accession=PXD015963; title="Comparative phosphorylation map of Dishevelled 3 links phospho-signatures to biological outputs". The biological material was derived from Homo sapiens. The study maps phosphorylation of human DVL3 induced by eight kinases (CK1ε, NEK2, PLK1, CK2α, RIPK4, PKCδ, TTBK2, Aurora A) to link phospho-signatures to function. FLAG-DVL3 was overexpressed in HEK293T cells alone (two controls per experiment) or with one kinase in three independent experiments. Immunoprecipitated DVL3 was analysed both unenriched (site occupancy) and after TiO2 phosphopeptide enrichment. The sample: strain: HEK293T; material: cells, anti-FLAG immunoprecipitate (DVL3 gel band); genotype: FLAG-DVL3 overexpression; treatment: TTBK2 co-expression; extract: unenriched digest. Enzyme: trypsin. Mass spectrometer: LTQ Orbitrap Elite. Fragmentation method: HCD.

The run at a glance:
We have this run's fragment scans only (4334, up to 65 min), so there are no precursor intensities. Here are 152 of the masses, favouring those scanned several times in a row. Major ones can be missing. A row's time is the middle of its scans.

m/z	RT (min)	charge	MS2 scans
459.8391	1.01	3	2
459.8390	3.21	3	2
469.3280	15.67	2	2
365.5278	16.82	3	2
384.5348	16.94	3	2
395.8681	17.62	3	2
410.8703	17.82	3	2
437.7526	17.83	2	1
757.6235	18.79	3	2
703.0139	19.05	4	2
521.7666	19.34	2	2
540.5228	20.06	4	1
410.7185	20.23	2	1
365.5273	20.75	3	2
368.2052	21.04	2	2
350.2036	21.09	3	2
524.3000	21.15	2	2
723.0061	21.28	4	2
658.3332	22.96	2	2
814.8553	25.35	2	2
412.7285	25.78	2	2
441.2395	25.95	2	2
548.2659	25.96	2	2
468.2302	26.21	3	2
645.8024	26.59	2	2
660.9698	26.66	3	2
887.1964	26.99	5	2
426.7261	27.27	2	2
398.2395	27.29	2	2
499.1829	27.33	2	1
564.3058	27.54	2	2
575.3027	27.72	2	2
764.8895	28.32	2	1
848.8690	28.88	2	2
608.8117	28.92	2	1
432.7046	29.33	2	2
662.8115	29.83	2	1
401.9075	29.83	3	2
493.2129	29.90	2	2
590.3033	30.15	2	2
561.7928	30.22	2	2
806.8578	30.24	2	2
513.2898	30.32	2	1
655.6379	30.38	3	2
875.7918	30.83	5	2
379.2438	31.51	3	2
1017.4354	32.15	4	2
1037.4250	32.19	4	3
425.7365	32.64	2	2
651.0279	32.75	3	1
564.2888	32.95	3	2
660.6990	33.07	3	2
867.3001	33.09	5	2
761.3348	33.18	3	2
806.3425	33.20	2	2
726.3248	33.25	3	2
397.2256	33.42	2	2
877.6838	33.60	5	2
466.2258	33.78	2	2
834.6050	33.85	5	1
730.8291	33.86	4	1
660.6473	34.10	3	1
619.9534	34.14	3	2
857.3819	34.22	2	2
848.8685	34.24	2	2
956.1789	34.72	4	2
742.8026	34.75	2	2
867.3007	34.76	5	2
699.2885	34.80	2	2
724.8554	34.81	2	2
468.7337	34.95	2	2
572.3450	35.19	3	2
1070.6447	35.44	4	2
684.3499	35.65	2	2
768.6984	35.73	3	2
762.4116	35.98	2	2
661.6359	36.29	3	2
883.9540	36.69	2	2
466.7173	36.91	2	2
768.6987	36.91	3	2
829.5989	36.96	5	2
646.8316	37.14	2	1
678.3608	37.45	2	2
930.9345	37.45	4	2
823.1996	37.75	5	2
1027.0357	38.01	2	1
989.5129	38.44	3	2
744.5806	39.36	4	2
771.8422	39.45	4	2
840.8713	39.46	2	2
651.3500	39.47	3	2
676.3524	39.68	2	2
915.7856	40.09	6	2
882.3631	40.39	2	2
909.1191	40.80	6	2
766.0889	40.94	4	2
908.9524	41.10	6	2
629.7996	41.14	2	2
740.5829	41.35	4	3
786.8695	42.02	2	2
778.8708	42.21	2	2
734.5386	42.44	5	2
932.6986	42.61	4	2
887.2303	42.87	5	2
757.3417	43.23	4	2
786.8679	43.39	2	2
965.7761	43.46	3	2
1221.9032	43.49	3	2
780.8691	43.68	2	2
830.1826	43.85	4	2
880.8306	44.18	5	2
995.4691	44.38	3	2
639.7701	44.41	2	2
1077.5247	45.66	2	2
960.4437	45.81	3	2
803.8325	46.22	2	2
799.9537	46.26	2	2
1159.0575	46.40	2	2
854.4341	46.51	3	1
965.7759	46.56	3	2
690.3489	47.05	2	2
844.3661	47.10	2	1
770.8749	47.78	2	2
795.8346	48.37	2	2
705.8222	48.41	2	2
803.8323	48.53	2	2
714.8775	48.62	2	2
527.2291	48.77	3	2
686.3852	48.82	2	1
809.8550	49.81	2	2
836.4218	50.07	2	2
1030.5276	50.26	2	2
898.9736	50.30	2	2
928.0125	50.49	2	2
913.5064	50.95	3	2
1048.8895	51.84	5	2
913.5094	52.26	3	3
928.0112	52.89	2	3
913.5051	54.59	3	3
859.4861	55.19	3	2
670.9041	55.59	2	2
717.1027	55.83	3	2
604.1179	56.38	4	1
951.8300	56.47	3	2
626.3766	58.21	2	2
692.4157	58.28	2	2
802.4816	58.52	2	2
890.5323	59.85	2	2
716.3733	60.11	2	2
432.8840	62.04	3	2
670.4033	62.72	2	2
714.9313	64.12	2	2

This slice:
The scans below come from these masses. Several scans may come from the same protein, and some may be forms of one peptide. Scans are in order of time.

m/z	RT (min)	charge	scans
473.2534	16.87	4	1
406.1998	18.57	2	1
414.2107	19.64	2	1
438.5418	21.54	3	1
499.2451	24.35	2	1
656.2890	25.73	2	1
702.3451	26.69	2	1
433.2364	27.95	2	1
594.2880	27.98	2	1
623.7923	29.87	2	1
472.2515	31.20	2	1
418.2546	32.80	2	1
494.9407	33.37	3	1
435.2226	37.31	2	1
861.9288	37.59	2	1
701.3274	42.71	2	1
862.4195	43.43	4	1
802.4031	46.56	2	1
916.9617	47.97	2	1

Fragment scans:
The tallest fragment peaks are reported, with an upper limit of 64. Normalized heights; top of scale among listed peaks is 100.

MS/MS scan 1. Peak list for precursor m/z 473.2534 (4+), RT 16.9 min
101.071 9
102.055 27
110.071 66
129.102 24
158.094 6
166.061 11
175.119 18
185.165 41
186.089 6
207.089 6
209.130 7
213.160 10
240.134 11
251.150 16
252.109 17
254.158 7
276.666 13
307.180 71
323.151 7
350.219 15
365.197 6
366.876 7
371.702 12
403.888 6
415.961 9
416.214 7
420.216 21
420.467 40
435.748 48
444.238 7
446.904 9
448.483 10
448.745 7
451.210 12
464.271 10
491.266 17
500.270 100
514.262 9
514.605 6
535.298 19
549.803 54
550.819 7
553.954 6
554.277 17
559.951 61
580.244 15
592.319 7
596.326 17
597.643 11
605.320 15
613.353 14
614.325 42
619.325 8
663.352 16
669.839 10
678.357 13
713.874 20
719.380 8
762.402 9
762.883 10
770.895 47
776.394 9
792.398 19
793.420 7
Likeliest peptide: VLHNAQEVEKEPGQRR
How sure: very strong, 99%
Other candidates: nothing close
From: DNA ligase 3 (LIG3, P49916)
Annotated peaks:
- 175.119: y1 +R
- 613.353: y5
- 307.180: y5++
- 371.702: y6++ +E
- 435.748: y7++ +K
- 500.270: y8++ +E
- 549.803: y9++ +V
- 366.876: y9+++
- 614.325: y10++ +E
- 678.357: y11++ +Q
- 713.874: y12++ +A
- 770.895: y13++ +N
- 514.262: y13+++
- 559.951: y14+++ +H
- 420.216: y14++++
- 597.643: y15+++ +L
- 213.160: b2 +VL
- 350.219: b3 +H
- 535.298: b5 +NA
- 663.352: b6 +Q
- 792.398: b7 +E
- 158.094: y1-NH3
- 596.326: y5-NH3
- 491.266: y8-H2O++
- 605.320: y10-H2O++
- 669.839: y11-NH3++
- 185.165: a2
- 186.089: internal NA
- 251.150: internal LH
- 252.109: internal HN
- 101.071: Imm-Q
- 102.055: Imm-E
- 110.071: Imm-H
- 420.467: y14++++ 13C

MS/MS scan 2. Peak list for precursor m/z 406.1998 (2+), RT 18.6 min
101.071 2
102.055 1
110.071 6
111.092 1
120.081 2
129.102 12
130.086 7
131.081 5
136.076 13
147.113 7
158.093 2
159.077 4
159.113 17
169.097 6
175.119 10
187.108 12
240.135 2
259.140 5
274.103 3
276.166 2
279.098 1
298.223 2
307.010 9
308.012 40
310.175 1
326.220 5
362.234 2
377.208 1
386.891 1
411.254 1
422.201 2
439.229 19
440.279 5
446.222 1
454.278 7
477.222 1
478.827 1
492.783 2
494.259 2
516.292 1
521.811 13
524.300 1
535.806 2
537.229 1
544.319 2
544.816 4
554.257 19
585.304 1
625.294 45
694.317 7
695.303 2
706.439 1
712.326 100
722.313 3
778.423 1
Likeliest peptide: VSADYTR
How sure: very strong, 99%
Other candidates: nothing close
From: Puromycin-sensitive aminopeptidase (NPEPPS, P55786) (or a close relative)
Annotated peaks:
- 175.119: y1 +R
- 276.166: y2 +T
- 439.229: y3 +Y
- 554.257: y4 +D
- 625.294: y5 +A
- 712.326: y6 +S
- 187.108: b2 +VS
- 158.093: y1-NH3
- 259.140: y2-NH3
- 422.201: y3-NH3
- 537.229: y4-NH3
- 694.317: y6-H2O
- 695.303: y6-NH3
- 169.097: b2-H2O
- 240.135: b3-H2O
- 159.113: a2
- 131.081: internal SA-CO
- 159.077: internal SA
- 274.103: internal SAD
- 279.098: internal DY
- 136.076: Imm-Y

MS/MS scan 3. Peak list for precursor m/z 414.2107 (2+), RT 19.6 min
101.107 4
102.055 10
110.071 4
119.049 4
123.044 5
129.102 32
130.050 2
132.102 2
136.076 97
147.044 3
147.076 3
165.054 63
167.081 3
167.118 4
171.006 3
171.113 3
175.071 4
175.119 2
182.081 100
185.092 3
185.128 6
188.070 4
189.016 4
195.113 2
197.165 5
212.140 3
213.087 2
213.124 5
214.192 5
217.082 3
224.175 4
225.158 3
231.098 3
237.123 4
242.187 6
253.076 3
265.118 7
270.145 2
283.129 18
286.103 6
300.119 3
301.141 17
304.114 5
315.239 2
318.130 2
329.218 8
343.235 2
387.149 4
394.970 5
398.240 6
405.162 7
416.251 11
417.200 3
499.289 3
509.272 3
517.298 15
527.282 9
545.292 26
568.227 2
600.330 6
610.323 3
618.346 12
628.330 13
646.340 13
Likeliest peptide: KLSSETY
How sure: very strong, 98%
Other candidates: nothing close
From: RNA cytosine C(5)-methyltransferase NSUN2 (NSUN2, Q08J23)
Annotated peaks:
- 182.081: y1 +Y
- 283.129: y2 +T
- 242.187: b2 +KL
- 329.218: b3 +S
- 416.251: b4 +S
- 545.292: b5 +E
- 646.340: b6 +T
- 265.118: y2-H2O
- 568.227: y5-H2O
- 224.175: b2-H2O
- 225.158: b2-NH3
- 398.240: b4-H2O
- 527.282: b5-H2O
- 628.330: b6-H2O
- 101.107: a1
- 214.192: a2
- 517.298: a5
- 618.346: a6
- 147.076: internal SS-CO
- 175.071: internal SS
- 213.087: internal ET-H2O
- 217.082: internal SE
- 231.098: internal ET
- 286.103: internal SSE-H2O
- 300.119: internal SET-H2O
- 304.114: internal SSE
- 318.130: internal SET
- 405.162: internal SSET
- 417.200: internal LSSE
- 102.055: Imm-E
- 136.076: Imm-Y

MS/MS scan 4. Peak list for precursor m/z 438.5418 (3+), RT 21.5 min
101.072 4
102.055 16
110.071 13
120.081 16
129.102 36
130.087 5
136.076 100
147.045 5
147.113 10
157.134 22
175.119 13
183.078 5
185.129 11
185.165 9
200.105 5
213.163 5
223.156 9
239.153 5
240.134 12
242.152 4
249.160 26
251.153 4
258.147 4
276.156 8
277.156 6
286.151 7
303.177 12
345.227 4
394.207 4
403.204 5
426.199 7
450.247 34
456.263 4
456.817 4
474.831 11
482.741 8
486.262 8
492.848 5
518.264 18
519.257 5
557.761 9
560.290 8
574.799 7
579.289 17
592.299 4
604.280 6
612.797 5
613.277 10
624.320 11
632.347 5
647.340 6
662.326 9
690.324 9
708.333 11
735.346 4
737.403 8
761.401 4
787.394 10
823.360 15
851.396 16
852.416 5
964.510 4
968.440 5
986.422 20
Likeliest peptide: AQKYDEEFQR
How sure: very strong, 99%
Other candidates: nothing close
From: Exportin-2 (CSE1L, P55060)
Annotated peaks:
- 175.119: y1 +R
- 303.177: y2 +Q
- 450.247: y3 +F
- 579.289: y4 +E
- 708.333: y5 +E
- 823.360: y6 +D
- 986.422: y7 +Y
- 557.761: y8++ +K
- 200.105: b2 +AQ
- 286.151: y2-NH3
- 690.324: y5-H2O
- 613.277: y9-NH3++
- 183.078: b2-NH3
- 101.072: Imm-Q
- 102.055: Imm-E
- 120.081: Imm-F
- 136.076: Imm-Y

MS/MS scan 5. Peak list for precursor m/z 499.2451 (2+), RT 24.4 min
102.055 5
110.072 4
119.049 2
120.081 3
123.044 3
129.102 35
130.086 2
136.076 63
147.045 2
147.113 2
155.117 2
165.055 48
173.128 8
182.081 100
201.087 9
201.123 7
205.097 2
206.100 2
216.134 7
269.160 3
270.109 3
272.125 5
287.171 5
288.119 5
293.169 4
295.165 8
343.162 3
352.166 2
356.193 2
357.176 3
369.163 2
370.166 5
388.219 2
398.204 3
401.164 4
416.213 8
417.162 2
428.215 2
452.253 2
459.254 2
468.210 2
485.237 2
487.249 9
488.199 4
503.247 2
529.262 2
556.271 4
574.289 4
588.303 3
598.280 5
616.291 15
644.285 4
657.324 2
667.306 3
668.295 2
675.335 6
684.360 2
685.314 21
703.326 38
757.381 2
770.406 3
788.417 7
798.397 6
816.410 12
Likeliest peptide: SKAEAESLY
How sure: very strong, 99%
Other candidates: nothing close
From: Keratin, type II cytoskeletal 1 (KRT1, P04264) (or a close relative), a common contaminant
Annotated peaks:
- 182.081: y1 +Y
- 295.165: y2 +L
- 216.134: b2 +SK
- 287.171: b3 +A
- 416.213: b4 +E
- 487.249: b5 +A
- 616.291: b6 +E
- 703.326: b7 +S
- 352.166: b7++
- 816.410: b8 +L
- 269.160: b3-H2O
- 398.204: b4-H2O
- 598.280: b6-H2O
- 685.314: b7-H2O
- 343.162: b7-H2O++
- 798.397: b8-H2O
- 388.219: a4
- 459.254: a5
- 675.335: a7
- 788.417: a8
- 173.128: internal SL-CO
- 201.087: internal AE
- 201.123: internal SL
- 270.109: internal AES-H2O
- 272.125: internal AEA
- 288.119: internal AES
- 401.164: internal AEAE
- 417.162: internal EAES
- 102.055: Imm-E
- 136.076: Imm-Y

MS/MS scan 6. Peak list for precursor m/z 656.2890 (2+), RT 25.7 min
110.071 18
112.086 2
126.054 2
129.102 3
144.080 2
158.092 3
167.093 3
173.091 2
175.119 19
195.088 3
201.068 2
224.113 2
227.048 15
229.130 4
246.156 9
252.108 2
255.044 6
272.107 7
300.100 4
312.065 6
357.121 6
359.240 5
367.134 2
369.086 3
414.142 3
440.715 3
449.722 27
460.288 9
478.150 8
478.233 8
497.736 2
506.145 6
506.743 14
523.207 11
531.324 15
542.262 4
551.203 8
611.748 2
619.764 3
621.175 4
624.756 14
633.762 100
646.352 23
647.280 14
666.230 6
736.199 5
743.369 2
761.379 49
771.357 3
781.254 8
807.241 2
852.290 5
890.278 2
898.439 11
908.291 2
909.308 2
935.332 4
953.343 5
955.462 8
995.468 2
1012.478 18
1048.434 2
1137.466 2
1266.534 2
Likeliest peptide: C[+125.0477]AGGHDDATLAR
How sure: strong, 90%
Other candidates: nothing close
From: DNA ligase 3 (LIG3, P49916)
Annotated peaks:
- 175.119: y1 +R
- 246.156: y2 +A
- 359.240: y3 +L
- 460.288: y4 +T
- 531.324: y5 +A
- 646.352: y6 +D
- 761.379: y7 +D
- 898.439: y8 +H
- 449.722: y8++
- 955.462: y9 +G
- 478.233: y9++
- 1012.478: y10 +G
- 506.743: y10++
- 542.262: y11++ +A
- 300.100: b2 +C[+125.0477]A
- 357.121: b3 +G
- 414.142: b4 +G
- 551.203: b5 +H
- 666.230: b6 +D
- 781.254: b7 +D
- 852.290: b8 +A
- 953.343: b9 +T
- 1137.466: b11 +LA
- 158.092: y1-NH3
- 229.130: y2-NH3
- 743.369: y7-H2O
- 440.715: y8-H2O++
- 497.736: y10-H2O++
- 935.332: b9-H2O
- 201.068: a1
- 272.107: a2
- 523.207: a5
- 647.280: parent-H2O++
- 167.093: internal GH-CO
- 173.091: internal AT
- 195.088: internal GH
- 252.108: internal GGH
- 367.134: internal GGHD
- 110.071: Imm-H
- 112.086: Imm-R-NH3

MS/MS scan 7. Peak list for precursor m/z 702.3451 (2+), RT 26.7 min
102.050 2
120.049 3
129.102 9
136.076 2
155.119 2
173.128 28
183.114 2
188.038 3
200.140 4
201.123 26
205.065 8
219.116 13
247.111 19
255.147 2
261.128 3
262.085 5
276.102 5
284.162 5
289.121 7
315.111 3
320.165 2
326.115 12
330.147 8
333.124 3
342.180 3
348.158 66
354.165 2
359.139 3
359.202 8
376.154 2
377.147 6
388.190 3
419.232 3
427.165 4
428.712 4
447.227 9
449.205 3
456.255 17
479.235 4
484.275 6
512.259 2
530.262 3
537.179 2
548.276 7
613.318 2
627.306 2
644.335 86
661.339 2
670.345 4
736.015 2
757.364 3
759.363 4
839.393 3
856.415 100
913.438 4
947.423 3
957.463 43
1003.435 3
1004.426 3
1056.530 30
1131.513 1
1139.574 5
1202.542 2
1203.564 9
Likeliest peptide: SIM(+15.99)VTPDPSTPSR
How sure: very strong, 99%
Other candidates: nothing close
From: tRNA (34-2'-O)-methyltransferase regulator WDR6 (WDR6, Q9NNW5)
Annotated peaks:
- 359.202: y3 +PSR
- 644.335: y6 +PST
- 759.363: y7 +D
- 856.415: y8 +P
- 428.712: y8++
- 957.463: y9 +T
- 479.235: y9++
- 1056.530: y10 +V
- 1203.564: y11 +M(+15.99)
- 201.123: b2 +SI
- 348.158: b3 +M(+15.99)
- 447.227: b4 +V
- 548.276: b5 +T
- 342.180: y3-NH3
- 1139.574: y11-CH4SO
- 183.114: b2-H2O
- 284.162: b3-CH4SO
- 330.147: b3-H2O
- 484.275: b5-CH4SO
- 530.262: b5-H2O
- 839.393: b8-H2O
- 173.128: a2
- 320.165: a3
- 419.232: a4
- 670.345: parent-CH4SO++
- 219.116: internal M(+15.99)V-CO
- 247.111: internal M(+15.99)V
- 261.128: internal IM(+15.99)

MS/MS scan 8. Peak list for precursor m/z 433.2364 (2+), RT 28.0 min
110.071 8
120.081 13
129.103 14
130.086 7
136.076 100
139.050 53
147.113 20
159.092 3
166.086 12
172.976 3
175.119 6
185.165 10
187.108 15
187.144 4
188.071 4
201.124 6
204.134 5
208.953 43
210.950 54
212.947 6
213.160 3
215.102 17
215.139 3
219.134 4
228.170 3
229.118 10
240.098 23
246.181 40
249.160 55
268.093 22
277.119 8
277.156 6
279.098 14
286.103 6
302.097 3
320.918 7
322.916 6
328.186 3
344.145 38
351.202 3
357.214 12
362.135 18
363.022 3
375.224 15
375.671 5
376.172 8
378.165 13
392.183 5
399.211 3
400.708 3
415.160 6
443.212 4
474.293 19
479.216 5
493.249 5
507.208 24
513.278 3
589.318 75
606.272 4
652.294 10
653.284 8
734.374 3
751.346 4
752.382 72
Likeliest peptide: LYDVEVK
How sure: very strong, 99%
Other candidates: nothing close
From: tRNA (34-2'-O)-methyltransferase regulator WDR6 (WDR6, Q9NNW5)
Annotated peaks:
- 147.113: y1 +K
- 246.181: y2 +V
- 375.224: y3 +E
- 474.293: y4 +V
- 589.318: y5 +D
- 752.382: y6 +Y
- 277.156: b2 +LY
- 392.183: b3 +D
- 129.103: y1-H2O
- 130.086: y1-NH3
- 228.170: y2-H2O
- 357.214: y3-H2O
- 734.374: y6-H2O
- 249.160: a2
- 187.108: internal DV-CO
- 201.124: internal VE-CO
- 215.102: internal DV
- 229.118: internal VE
- 279.098: internal YD
- 328.186: internal VEV
- 344.145: internal DVE
- 378.165: internal YDV
- 443.212: internal DVEV
- 507.208: internal YDVE
- 136.076: Imm-Y

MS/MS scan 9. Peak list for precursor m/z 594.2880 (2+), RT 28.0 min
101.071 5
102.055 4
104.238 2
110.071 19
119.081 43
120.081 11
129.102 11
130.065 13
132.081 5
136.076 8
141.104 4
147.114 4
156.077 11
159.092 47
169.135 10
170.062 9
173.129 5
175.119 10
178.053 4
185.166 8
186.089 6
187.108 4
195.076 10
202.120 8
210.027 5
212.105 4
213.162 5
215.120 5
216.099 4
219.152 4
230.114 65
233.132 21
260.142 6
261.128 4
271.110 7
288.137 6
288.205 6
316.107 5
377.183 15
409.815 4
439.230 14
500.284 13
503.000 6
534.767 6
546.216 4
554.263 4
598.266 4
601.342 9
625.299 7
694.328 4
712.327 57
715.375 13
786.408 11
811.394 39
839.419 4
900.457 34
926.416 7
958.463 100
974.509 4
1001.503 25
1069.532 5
Compared with scan 2, this peptide measures about 376.18 Da heavier. The peaks in common include that scan's y1, y3, y4, y5 and y6.
Likeliest peptide: TQFVSADYTR
How sure: very strong, 99%
Other candidates: nothing close
From: Puromycin-sensitive aminopeptidase (NPEPPS, P55786) (or a close relative)
Annotated peaks:
- 175.119: y1 +R
- 439.230: y3 +YT
- 554.263: y4 +D
- 625.299: y5 +A
- 712.327: y6 +S
- 811.394: y7 +V
- 958.463: y8 +F
- 230.114: b2 +TQ
- 377.183: b3 +F
- 212.105: b2-H2O
- 202.120: a2
- 187.108: internal VS
- 101.071: Imm-Q
- 120.081: Imm-F
- 136.076: Imm-Y

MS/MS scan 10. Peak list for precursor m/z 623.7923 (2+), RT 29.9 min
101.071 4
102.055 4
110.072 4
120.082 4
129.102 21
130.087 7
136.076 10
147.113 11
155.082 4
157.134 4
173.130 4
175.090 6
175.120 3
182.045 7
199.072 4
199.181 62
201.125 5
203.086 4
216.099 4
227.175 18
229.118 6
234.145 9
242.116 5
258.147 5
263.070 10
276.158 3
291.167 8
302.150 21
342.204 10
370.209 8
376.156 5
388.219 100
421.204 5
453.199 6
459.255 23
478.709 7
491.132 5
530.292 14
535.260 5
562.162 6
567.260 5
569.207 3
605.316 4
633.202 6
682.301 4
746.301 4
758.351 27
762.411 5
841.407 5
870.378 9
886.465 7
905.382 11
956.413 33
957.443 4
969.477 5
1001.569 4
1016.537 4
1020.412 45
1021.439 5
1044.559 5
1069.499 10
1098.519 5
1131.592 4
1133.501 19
Likeliest peptide: ILDM[+15.9949]C[+125.0477]AAPGSK
How sure: strong, 90%
Other candidates: nothing close
From: RNA cytosine C(5)-methyltransferase NSUN2 (NSUN2, Q08J23)
Annotated peaks:
- 147.113: y1 +K
- 234.145: y2 +S
- 291.167: y3 +G
- 388.219: y4 +P
- 459.255: y5 +A
- 530.292: y6 +A
- 758.351: y7 +C[+125.0477]
- 905.382: y8 +M[+15.9949]
- 453.199: y8++
- 1020.412: y9 +D
- 1133.501: y10 +L
- 567.260: y10++
- 227.175: b2 +IL
- 342.204: b3 +D
- 956.413: b8
- 129.102: y1-H2O
- 130.087: y1-NH3
- 370.209: y4-H2O
- 1069.499: y10-CH4SO
- 199.181: a2
- 155.082: internal PG
- 201.125: internal LD-CO
- 229.118: internal LD
- 242.116: internal PGS
- 263.070: internal DM[+15.9949]
- 376.156: internal LDM[+15.9949]
- 562.162: internal DM[+15.9949]C[+125.0477]A

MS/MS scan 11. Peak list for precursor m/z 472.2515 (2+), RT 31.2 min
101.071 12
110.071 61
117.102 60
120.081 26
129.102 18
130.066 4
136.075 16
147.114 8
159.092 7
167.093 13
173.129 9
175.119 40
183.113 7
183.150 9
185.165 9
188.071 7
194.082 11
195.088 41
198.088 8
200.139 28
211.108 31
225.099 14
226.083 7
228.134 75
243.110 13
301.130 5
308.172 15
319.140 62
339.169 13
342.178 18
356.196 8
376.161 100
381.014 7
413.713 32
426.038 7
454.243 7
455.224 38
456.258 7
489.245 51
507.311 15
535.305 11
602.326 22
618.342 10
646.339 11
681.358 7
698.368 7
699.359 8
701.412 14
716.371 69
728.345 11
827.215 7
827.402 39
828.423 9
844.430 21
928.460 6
Likeliest peptide: VQNLLGHY
How sure: very strong, 99%
Other candidates: nothing close
From: tRNA (34-2'-O)-methyltransferase regulator WDR6 (WDR6, Q9NNW5)
Annotated peaks:
- 319.140: y2 +HY
- 376.161: y3 +G
- 489.245: y4 +L
- 602.326: y5 +L
- 716.371: y6 +N
- 844.430: y7 +Q
- 228.134: b2 +VQ
- 342.178: b3 +N
- 301.130: y2-H2O
- 827.402: y7-NH3
- 211.108: b2-NH3
- 200.139: a2
- 167.093: internal GH-CO
- 195.088: internal GH
- 243.110: internal QN
- 308.172: internal LGH
- 101.071: Imm-Q
- 110.071: Imm-H
- 136.075: Imm-Y

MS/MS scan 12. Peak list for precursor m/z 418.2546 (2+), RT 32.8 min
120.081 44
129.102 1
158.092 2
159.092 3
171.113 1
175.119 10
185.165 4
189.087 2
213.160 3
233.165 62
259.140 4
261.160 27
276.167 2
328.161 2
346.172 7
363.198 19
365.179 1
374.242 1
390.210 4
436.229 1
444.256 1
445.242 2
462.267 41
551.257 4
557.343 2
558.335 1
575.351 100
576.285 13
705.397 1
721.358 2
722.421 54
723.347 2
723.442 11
Likeliest peptide: IFLVSTR
How sure: very strong, 99%
Other candidates: nothing close
From: Lymphoid-specific helicase (HELLS, Q9NRZ9)
Annotated peaks:
- 175.119: y1 +R
- 276.167: y2 +T
- 363.198: y3 +S
- 462.267: y4 +V
- 575.351: y5 +L
- 722.421: y6 +F
- 261.160: b2 +IF
- 374.242: b3 +L
- 158.092: y1-NH3
- 259.140: y2-NH3
- 346.172: y3-NH3
- 444.256: y4-H2O
- 445.242: y4-NH3
- 557.343: y5-H2O
- 705.397: y6-NH3
- 233.165: a2
- 185.165: internal LV-CO
- 189.087: internal ST
- 213.160: internal LV
- 120.081: Imm-F

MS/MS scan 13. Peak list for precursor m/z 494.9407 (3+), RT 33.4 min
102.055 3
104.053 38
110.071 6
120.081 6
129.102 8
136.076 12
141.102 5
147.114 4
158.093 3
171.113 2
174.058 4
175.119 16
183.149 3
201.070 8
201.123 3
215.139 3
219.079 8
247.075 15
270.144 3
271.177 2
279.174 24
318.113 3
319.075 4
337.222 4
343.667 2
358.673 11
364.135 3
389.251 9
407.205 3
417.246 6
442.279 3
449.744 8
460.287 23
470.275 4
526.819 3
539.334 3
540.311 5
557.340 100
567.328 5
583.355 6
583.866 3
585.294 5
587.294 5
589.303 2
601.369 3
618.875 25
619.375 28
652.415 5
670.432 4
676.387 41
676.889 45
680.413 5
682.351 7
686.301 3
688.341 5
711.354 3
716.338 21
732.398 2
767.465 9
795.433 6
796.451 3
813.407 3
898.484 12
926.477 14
Likeliest peptide: MDALREPLPATLR
How sure: very strong, 99%
Other candidates: nothing close
From: RNA cytosine C(5)-methyltransferase NSUN2 (NSUN2, Q08J23)
Annotated peaks:
- 175.119: y1 +R
- 389.251: y3 +TL
- 460.287: y4 +A
- 557.340: y5 +P
- 279.174: y5++
- 670.432: y6 +L
- 526.819: y9++ +REP
- 583.355: y10++ +L
- 618.875: y11++ +A
- 676.387: y12++ +D
- 247.075: b2 +MD
- 318.113: b3 +A
- 587.294: b5 +LR
- 716.338: b6 +E
- 358.673: b6++
- 407.205: b7++ +P
- 926.477: b8 +L
- 158.093: y1-NH3
- 271.177: y2-NH3
- 442.279: y4-H2O
- 539.334: y5-H2O
- 540.311: y5-NH3
- 652.415: y6-H2O
- 589.303: b11-H2O++
- 219.079: a2
- 688.341: a6
- 898.484: a8
- 215.139: internal TL
- 270.144: internal PAT
- 470.275: internal ALRE
- 102.055: Imm-E
- 104.053: Imm-M
- 619.375: y11++ 13C
- 676.889: y12++ 13C

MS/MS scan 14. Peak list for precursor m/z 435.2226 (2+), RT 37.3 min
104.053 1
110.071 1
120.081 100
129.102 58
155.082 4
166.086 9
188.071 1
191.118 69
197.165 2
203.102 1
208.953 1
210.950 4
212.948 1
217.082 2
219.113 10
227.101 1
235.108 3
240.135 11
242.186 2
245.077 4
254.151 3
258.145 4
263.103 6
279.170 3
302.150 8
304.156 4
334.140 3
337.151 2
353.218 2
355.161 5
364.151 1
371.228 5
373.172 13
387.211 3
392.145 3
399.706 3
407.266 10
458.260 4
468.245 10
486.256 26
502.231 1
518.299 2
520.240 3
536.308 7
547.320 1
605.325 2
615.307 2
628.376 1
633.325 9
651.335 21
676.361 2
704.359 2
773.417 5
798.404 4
Likeliest peptide: AFDEKLF
How sure: very strong, 99%
Other candidates: nothing close
From: Albumin (ALB, P02769, Bos taurus), a common contaminant
Annotated peaks:
- 166.086: y1 +F
- 279.170: y2 +L
- 407.266: y3 +K
- 536.308: y4 +E
- 651.335: y5 +D
- 798.404: y6 +F
- 399.706: y6++
- 219.113: b2 +AF
- 334.140: b3 +D
- 704.359: b6 +EKL
- 518.299: y4-H2O
- 633.325: y5-H2O
- 191.118: a2
- 217.082: internal DE-CO
- 235.108: internal FD-CO
- 240.135: internal EK-H2O
- 242.186: internal KL
- 245.077: internal DE
- 258.145: internal EK
- 263.103: internal FD
- 353.218: internal EKL-H2O
- 355.161: internal DEK-H2O
- 371.228: internal EKL
- 373.172: internal DEK
- 392.145: internal FDE
- 486.256: internal DEKL
- 520.240: internal FDEK
- 120.081: Imm-F

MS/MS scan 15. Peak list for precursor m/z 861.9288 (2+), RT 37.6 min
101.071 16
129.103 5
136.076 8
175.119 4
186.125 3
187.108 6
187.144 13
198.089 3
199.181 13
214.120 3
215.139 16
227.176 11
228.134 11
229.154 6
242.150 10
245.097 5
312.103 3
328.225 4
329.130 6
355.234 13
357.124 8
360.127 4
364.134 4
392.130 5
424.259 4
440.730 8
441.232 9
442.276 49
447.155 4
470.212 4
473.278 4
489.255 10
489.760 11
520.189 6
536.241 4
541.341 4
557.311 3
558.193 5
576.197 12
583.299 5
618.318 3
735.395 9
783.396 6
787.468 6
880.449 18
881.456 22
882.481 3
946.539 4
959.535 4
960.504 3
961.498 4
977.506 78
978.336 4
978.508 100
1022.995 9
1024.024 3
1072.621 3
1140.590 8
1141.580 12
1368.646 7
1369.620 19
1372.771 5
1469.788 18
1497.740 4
Likeliest peptide: LLQC[+125.0477]YPPPEDPAVR
How sure: strong, 90%
Other candidates: nothing close
From: Isoform 2 of AP-2 complex subunit alpha-2 (AP2A2, O94973-2) (or a close relative)
Annotated peaks:
- 175.119: y1 +R
- 442.276: y4 +PAV
- 557.311: y5 +D
- 783.396: y7 +PE
- 880.449: y8 +P
- 440.730: y8++
- 977.506: y9 +P
- 489.255: y9++
- 1140.590: y10 +Y
- 1368.646: y11 +C[+125.0477]
- 227.176: b2 +LL
- 355.234: b3 +Q
- 583.299: b4 +C[+125.0477]
- 199.181: a2
- 520.189: internal QC[+125.0477]Y
- 101.071: Imm-Q
- 136.076: Imm-Y
- 441.232: y8++ 13C
- 489.760: y9++ 13C

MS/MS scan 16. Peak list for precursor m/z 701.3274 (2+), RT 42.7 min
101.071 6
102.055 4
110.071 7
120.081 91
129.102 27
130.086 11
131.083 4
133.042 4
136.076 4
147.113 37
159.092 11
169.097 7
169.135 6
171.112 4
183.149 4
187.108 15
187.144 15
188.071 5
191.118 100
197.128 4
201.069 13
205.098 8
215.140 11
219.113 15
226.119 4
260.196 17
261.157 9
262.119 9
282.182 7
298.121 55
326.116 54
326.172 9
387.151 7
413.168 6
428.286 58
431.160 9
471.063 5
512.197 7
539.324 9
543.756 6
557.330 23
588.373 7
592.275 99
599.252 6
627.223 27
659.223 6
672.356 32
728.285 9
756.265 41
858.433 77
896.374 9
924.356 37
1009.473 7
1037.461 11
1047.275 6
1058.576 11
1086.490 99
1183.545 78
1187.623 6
Likeliest peptide: AFPC[+125.0477]WDEPAIK
How sure: strong, 90%
Other candidates: nothing close
From: Puromycin-sensitive aminopeptidase (NPEPPS, P55786)
Annotated peaks:
- 147.113: y1 +K
- 260.196: y2 +I
- 428.286: y4 +PA
- 557.330: y5 +E
- 672.356: y6 +D
- 858.433: y7 +W
- 1086.490: y8 +C[+125.0477]
- 543.756: y8++
- 1183.545: y9 +P
- 592.275: y9++
- 219.113: b2 +AF
- 129.102: y1-H2O
- 130.086: y1-NH3
- 539.324: y5-H2O
- 191.118: a2
- 169.097: internal PA
- 282.182: internal PAI
- 298.121: internal PC[+125.0477]-CO
- 326.116: internal PC[+125.0477]
- 413.168: internal DEPA
- 512.197: internal PC[+125.0477]W
- 627.223: internal PC[+125.0477]WD
- 756.265: internal PC[+125.0477]WDE
- 102.055: Imm-E
- 120.081: Imm-F
- 159.092: Imm-W

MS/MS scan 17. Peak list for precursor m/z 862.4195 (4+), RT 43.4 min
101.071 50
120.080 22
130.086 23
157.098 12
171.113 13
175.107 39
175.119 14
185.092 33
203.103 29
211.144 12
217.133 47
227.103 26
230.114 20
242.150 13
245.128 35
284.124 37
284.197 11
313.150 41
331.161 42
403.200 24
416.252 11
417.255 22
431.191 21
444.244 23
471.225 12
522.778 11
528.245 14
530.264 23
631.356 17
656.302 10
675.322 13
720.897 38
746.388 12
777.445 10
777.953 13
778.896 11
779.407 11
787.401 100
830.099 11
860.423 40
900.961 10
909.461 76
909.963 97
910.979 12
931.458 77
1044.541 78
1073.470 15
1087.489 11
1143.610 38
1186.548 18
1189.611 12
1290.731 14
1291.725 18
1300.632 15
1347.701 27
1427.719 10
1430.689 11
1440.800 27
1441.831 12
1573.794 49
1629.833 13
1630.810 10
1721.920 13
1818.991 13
Likeliest peptide: TTQLIEM(+15.99)LHADM(+15.99)NVPFPEGFVIANDVDNKR
How sure: strong, 90%
Other candidates: nothing close
From: RNA cytosine C(5)-methyltransferase NSUN2 (NSUN2, Q08J23)
Annotated peaks:
- 175.119: y1 +R
- 417.255: y3 +NK
- 631.356: y5 +VD
- 860.423: y7 +ND
- 931.458: y8 +A
- 1044.541: y9 +I
- 522.778: y9++
- 1143.610: y10 +V
- 1347.701: y12 +GF
- 1573.794: y14 +PE
- 787.401: y14++
- 909.461: y16++ +PF
- 203.103: b2 +TT
- 331.161: b3 +Q
- 444.244: b4 +L
- 778.896: y14-NH3++
- 185.092: b2-H2O
- 313.150: b3-H2O
- 175.107: a2
- 416.252: a4
- 217.133: internal PF-CO
- 227.103: internal PE
- 230.114: internal TQ
- 242.150: internal QL
- 245.128: internal PF
- 284.124: internal PEG
- 284.197: internal VIA
- 431.191: internal FPEG
- 471.225: internal PFPE
- 528.245: internal PFPEG
- 530.264: internal PEGFV
- 101.071: Imm-Q
- 120.080: Imm-F
- 909.963: y16++ 13C

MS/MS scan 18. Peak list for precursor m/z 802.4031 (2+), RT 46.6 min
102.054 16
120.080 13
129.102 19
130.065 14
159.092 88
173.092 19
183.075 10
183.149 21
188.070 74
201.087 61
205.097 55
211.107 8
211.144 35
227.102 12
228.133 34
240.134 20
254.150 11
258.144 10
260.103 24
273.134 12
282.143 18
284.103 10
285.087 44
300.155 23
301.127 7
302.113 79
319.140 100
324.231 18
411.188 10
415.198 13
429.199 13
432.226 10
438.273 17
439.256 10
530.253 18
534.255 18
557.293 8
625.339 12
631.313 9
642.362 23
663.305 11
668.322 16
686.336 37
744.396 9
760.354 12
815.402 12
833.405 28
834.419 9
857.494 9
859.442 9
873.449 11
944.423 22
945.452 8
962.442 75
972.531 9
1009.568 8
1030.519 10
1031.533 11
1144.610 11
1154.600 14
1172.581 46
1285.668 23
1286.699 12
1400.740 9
Likeliest peptide: EAVEKEFEPLLNW
How sure: very strong, 99%
Other candidates: nothing close
From: Endoplasmin (HSP90B1, P14625)
Annotated peaks:
- 205.097: y1 +W
- 319.140: y2 +N
- 432.226: y3 +L
- 642.362: y5 +PL
- 201.087: b2 +EA
- 300.155: b3 +V
- 429.199: b4 +E
- 557.293: b5 +K
- 686.336: b6 +E
- 833.405: b7 +F
- 962.442: b8 +E
- 530.253: b9++ +P
- 1172.581: b10 +L
- 1285.668: b11 +L
- 301.127: y2-H2O
- 302.113: y2-NH3
- 415.198: y3-NH3
- 625.339: y5-NH3
- 183.075: b2-H2O
- 282.143: b3-H2O
- 411.188: b4-H2O
- 668.322: b6-H2O
- 102.054: a1
- 173.092: a2
- 183.149: internal PL-CO
- 211.144: internal PL
- 227.102: internal EP
- 228.133: internal LN
- 240.134: internal EK-H2O
- 258.144: internal EK
- 324.231: internal PLL
- 438.273: internal PLLN
- 534.255: internal EKEF
- 120.080: Imm-F
- 159.092: Imm-W

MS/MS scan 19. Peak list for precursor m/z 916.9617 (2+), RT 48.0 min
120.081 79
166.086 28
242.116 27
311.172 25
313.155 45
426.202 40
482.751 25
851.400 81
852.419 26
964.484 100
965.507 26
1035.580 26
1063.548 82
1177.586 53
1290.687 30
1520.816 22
Likeliest peptide: HGITQANELVNLTEFF
How sure: strong, 90%
Other candidates: nothing close
From: Exportin-2 (CSE1L, P55060)
Annotated peaks:
- 166.086: y1 +F
- 313.155: y2 +F
- 851.400: b8
- 426.202: b8++
- 964.484: b9 +L
- 482.751: b9++
- 1063.548: b10 +V
- 1177.586: b11 +N
- 1290.687: b12 +L
- 852.419: y7-NH3
- 965.507: y8-NH3
- 120.081: Imm-F

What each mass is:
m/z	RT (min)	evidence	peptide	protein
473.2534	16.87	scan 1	VLHNAQEVEKEPGQRR	LIG3
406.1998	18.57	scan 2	VSADYTR	NPEPPS (or a close relative)
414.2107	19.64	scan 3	KLSSETY	NSUN2
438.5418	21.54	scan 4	AQKYDEEFQR	CSE1L
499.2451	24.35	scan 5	SKAEAESLY	KRT1 (or a close relative), a contaminant
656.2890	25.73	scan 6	C[+125.0477]AGGHDDATLAR	LIG3
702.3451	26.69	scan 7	SIM(+15.99)VTPDPSTPSR	WDR6
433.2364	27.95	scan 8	LYDVEVK	WDR6
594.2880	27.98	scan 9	TQFVSADYTR	NPEPPS (or a close relative)
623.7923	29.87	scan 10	ILDM[+15.9949]C[+125.0477]AAPGSK	NSUN2
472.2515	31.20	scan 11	VQNLLGHY	WDR6
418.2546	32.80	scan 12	IFLVSTR	HELLS
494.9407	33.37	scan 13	MDALREPLPATLR	NSUN2
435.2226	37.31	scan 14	AFDEKLF	ALB of Bos taurus, a contaminant
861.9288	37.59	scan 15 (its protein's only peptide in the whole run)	LLQC[+125.0477]YPPPEDPAVR	AP2A2 (or a close relative) (rests on one peptide)
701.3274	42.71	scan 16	AFPC[+125.0477]WDEPAIK	NPEPPS
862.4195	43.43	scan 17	TTQLIEM(+15.99)LHADM(+15.99)NVPFPEGFVIANDVDNKR	NSUN2
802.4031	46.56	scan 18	EAVEKEFEPLLNW	HSP90B1
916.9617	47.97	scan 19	HGITQANELVNLTEFF	CSE1L

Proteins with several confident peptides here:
- Scans 1 and 6: 2 peptides of DNA ligase 3 (LIG3, P49916). These scans cover residues 454-469 and 729-740 of its 1009 residues.
- Scans 2, 9 and 16: 3 peptides of Puromycin-sensitive aminopeptidase (NPEPPS, P55786). These scans cover residues 187-197 and 397-406 of its 919 residues. 2 of the peptides could also come from a close relative.
- Scans 3, 10, 13 and 17: 4 peptides of RNA cytosine C(5)-methyltransferase NSUN2 (NSUN2, Q08J23). These scans cover residues 67-79, 180-220 and 640-646 of its 767 residues.
- Scans 4 and 19: 2 peptides of Exportin-2 (CSE1L, P55060). These scans cover residues 279-288 and 446-461 of its 971 residues.
- Scans 7, 8 and 11: 3 peptides of tRNA (34-2'-O)-methyltransferase regulator WDR6 (WDR6, Q9NNW5). These scans cover residues 56-63, 373-379 and 815-827 of its 1121 residues.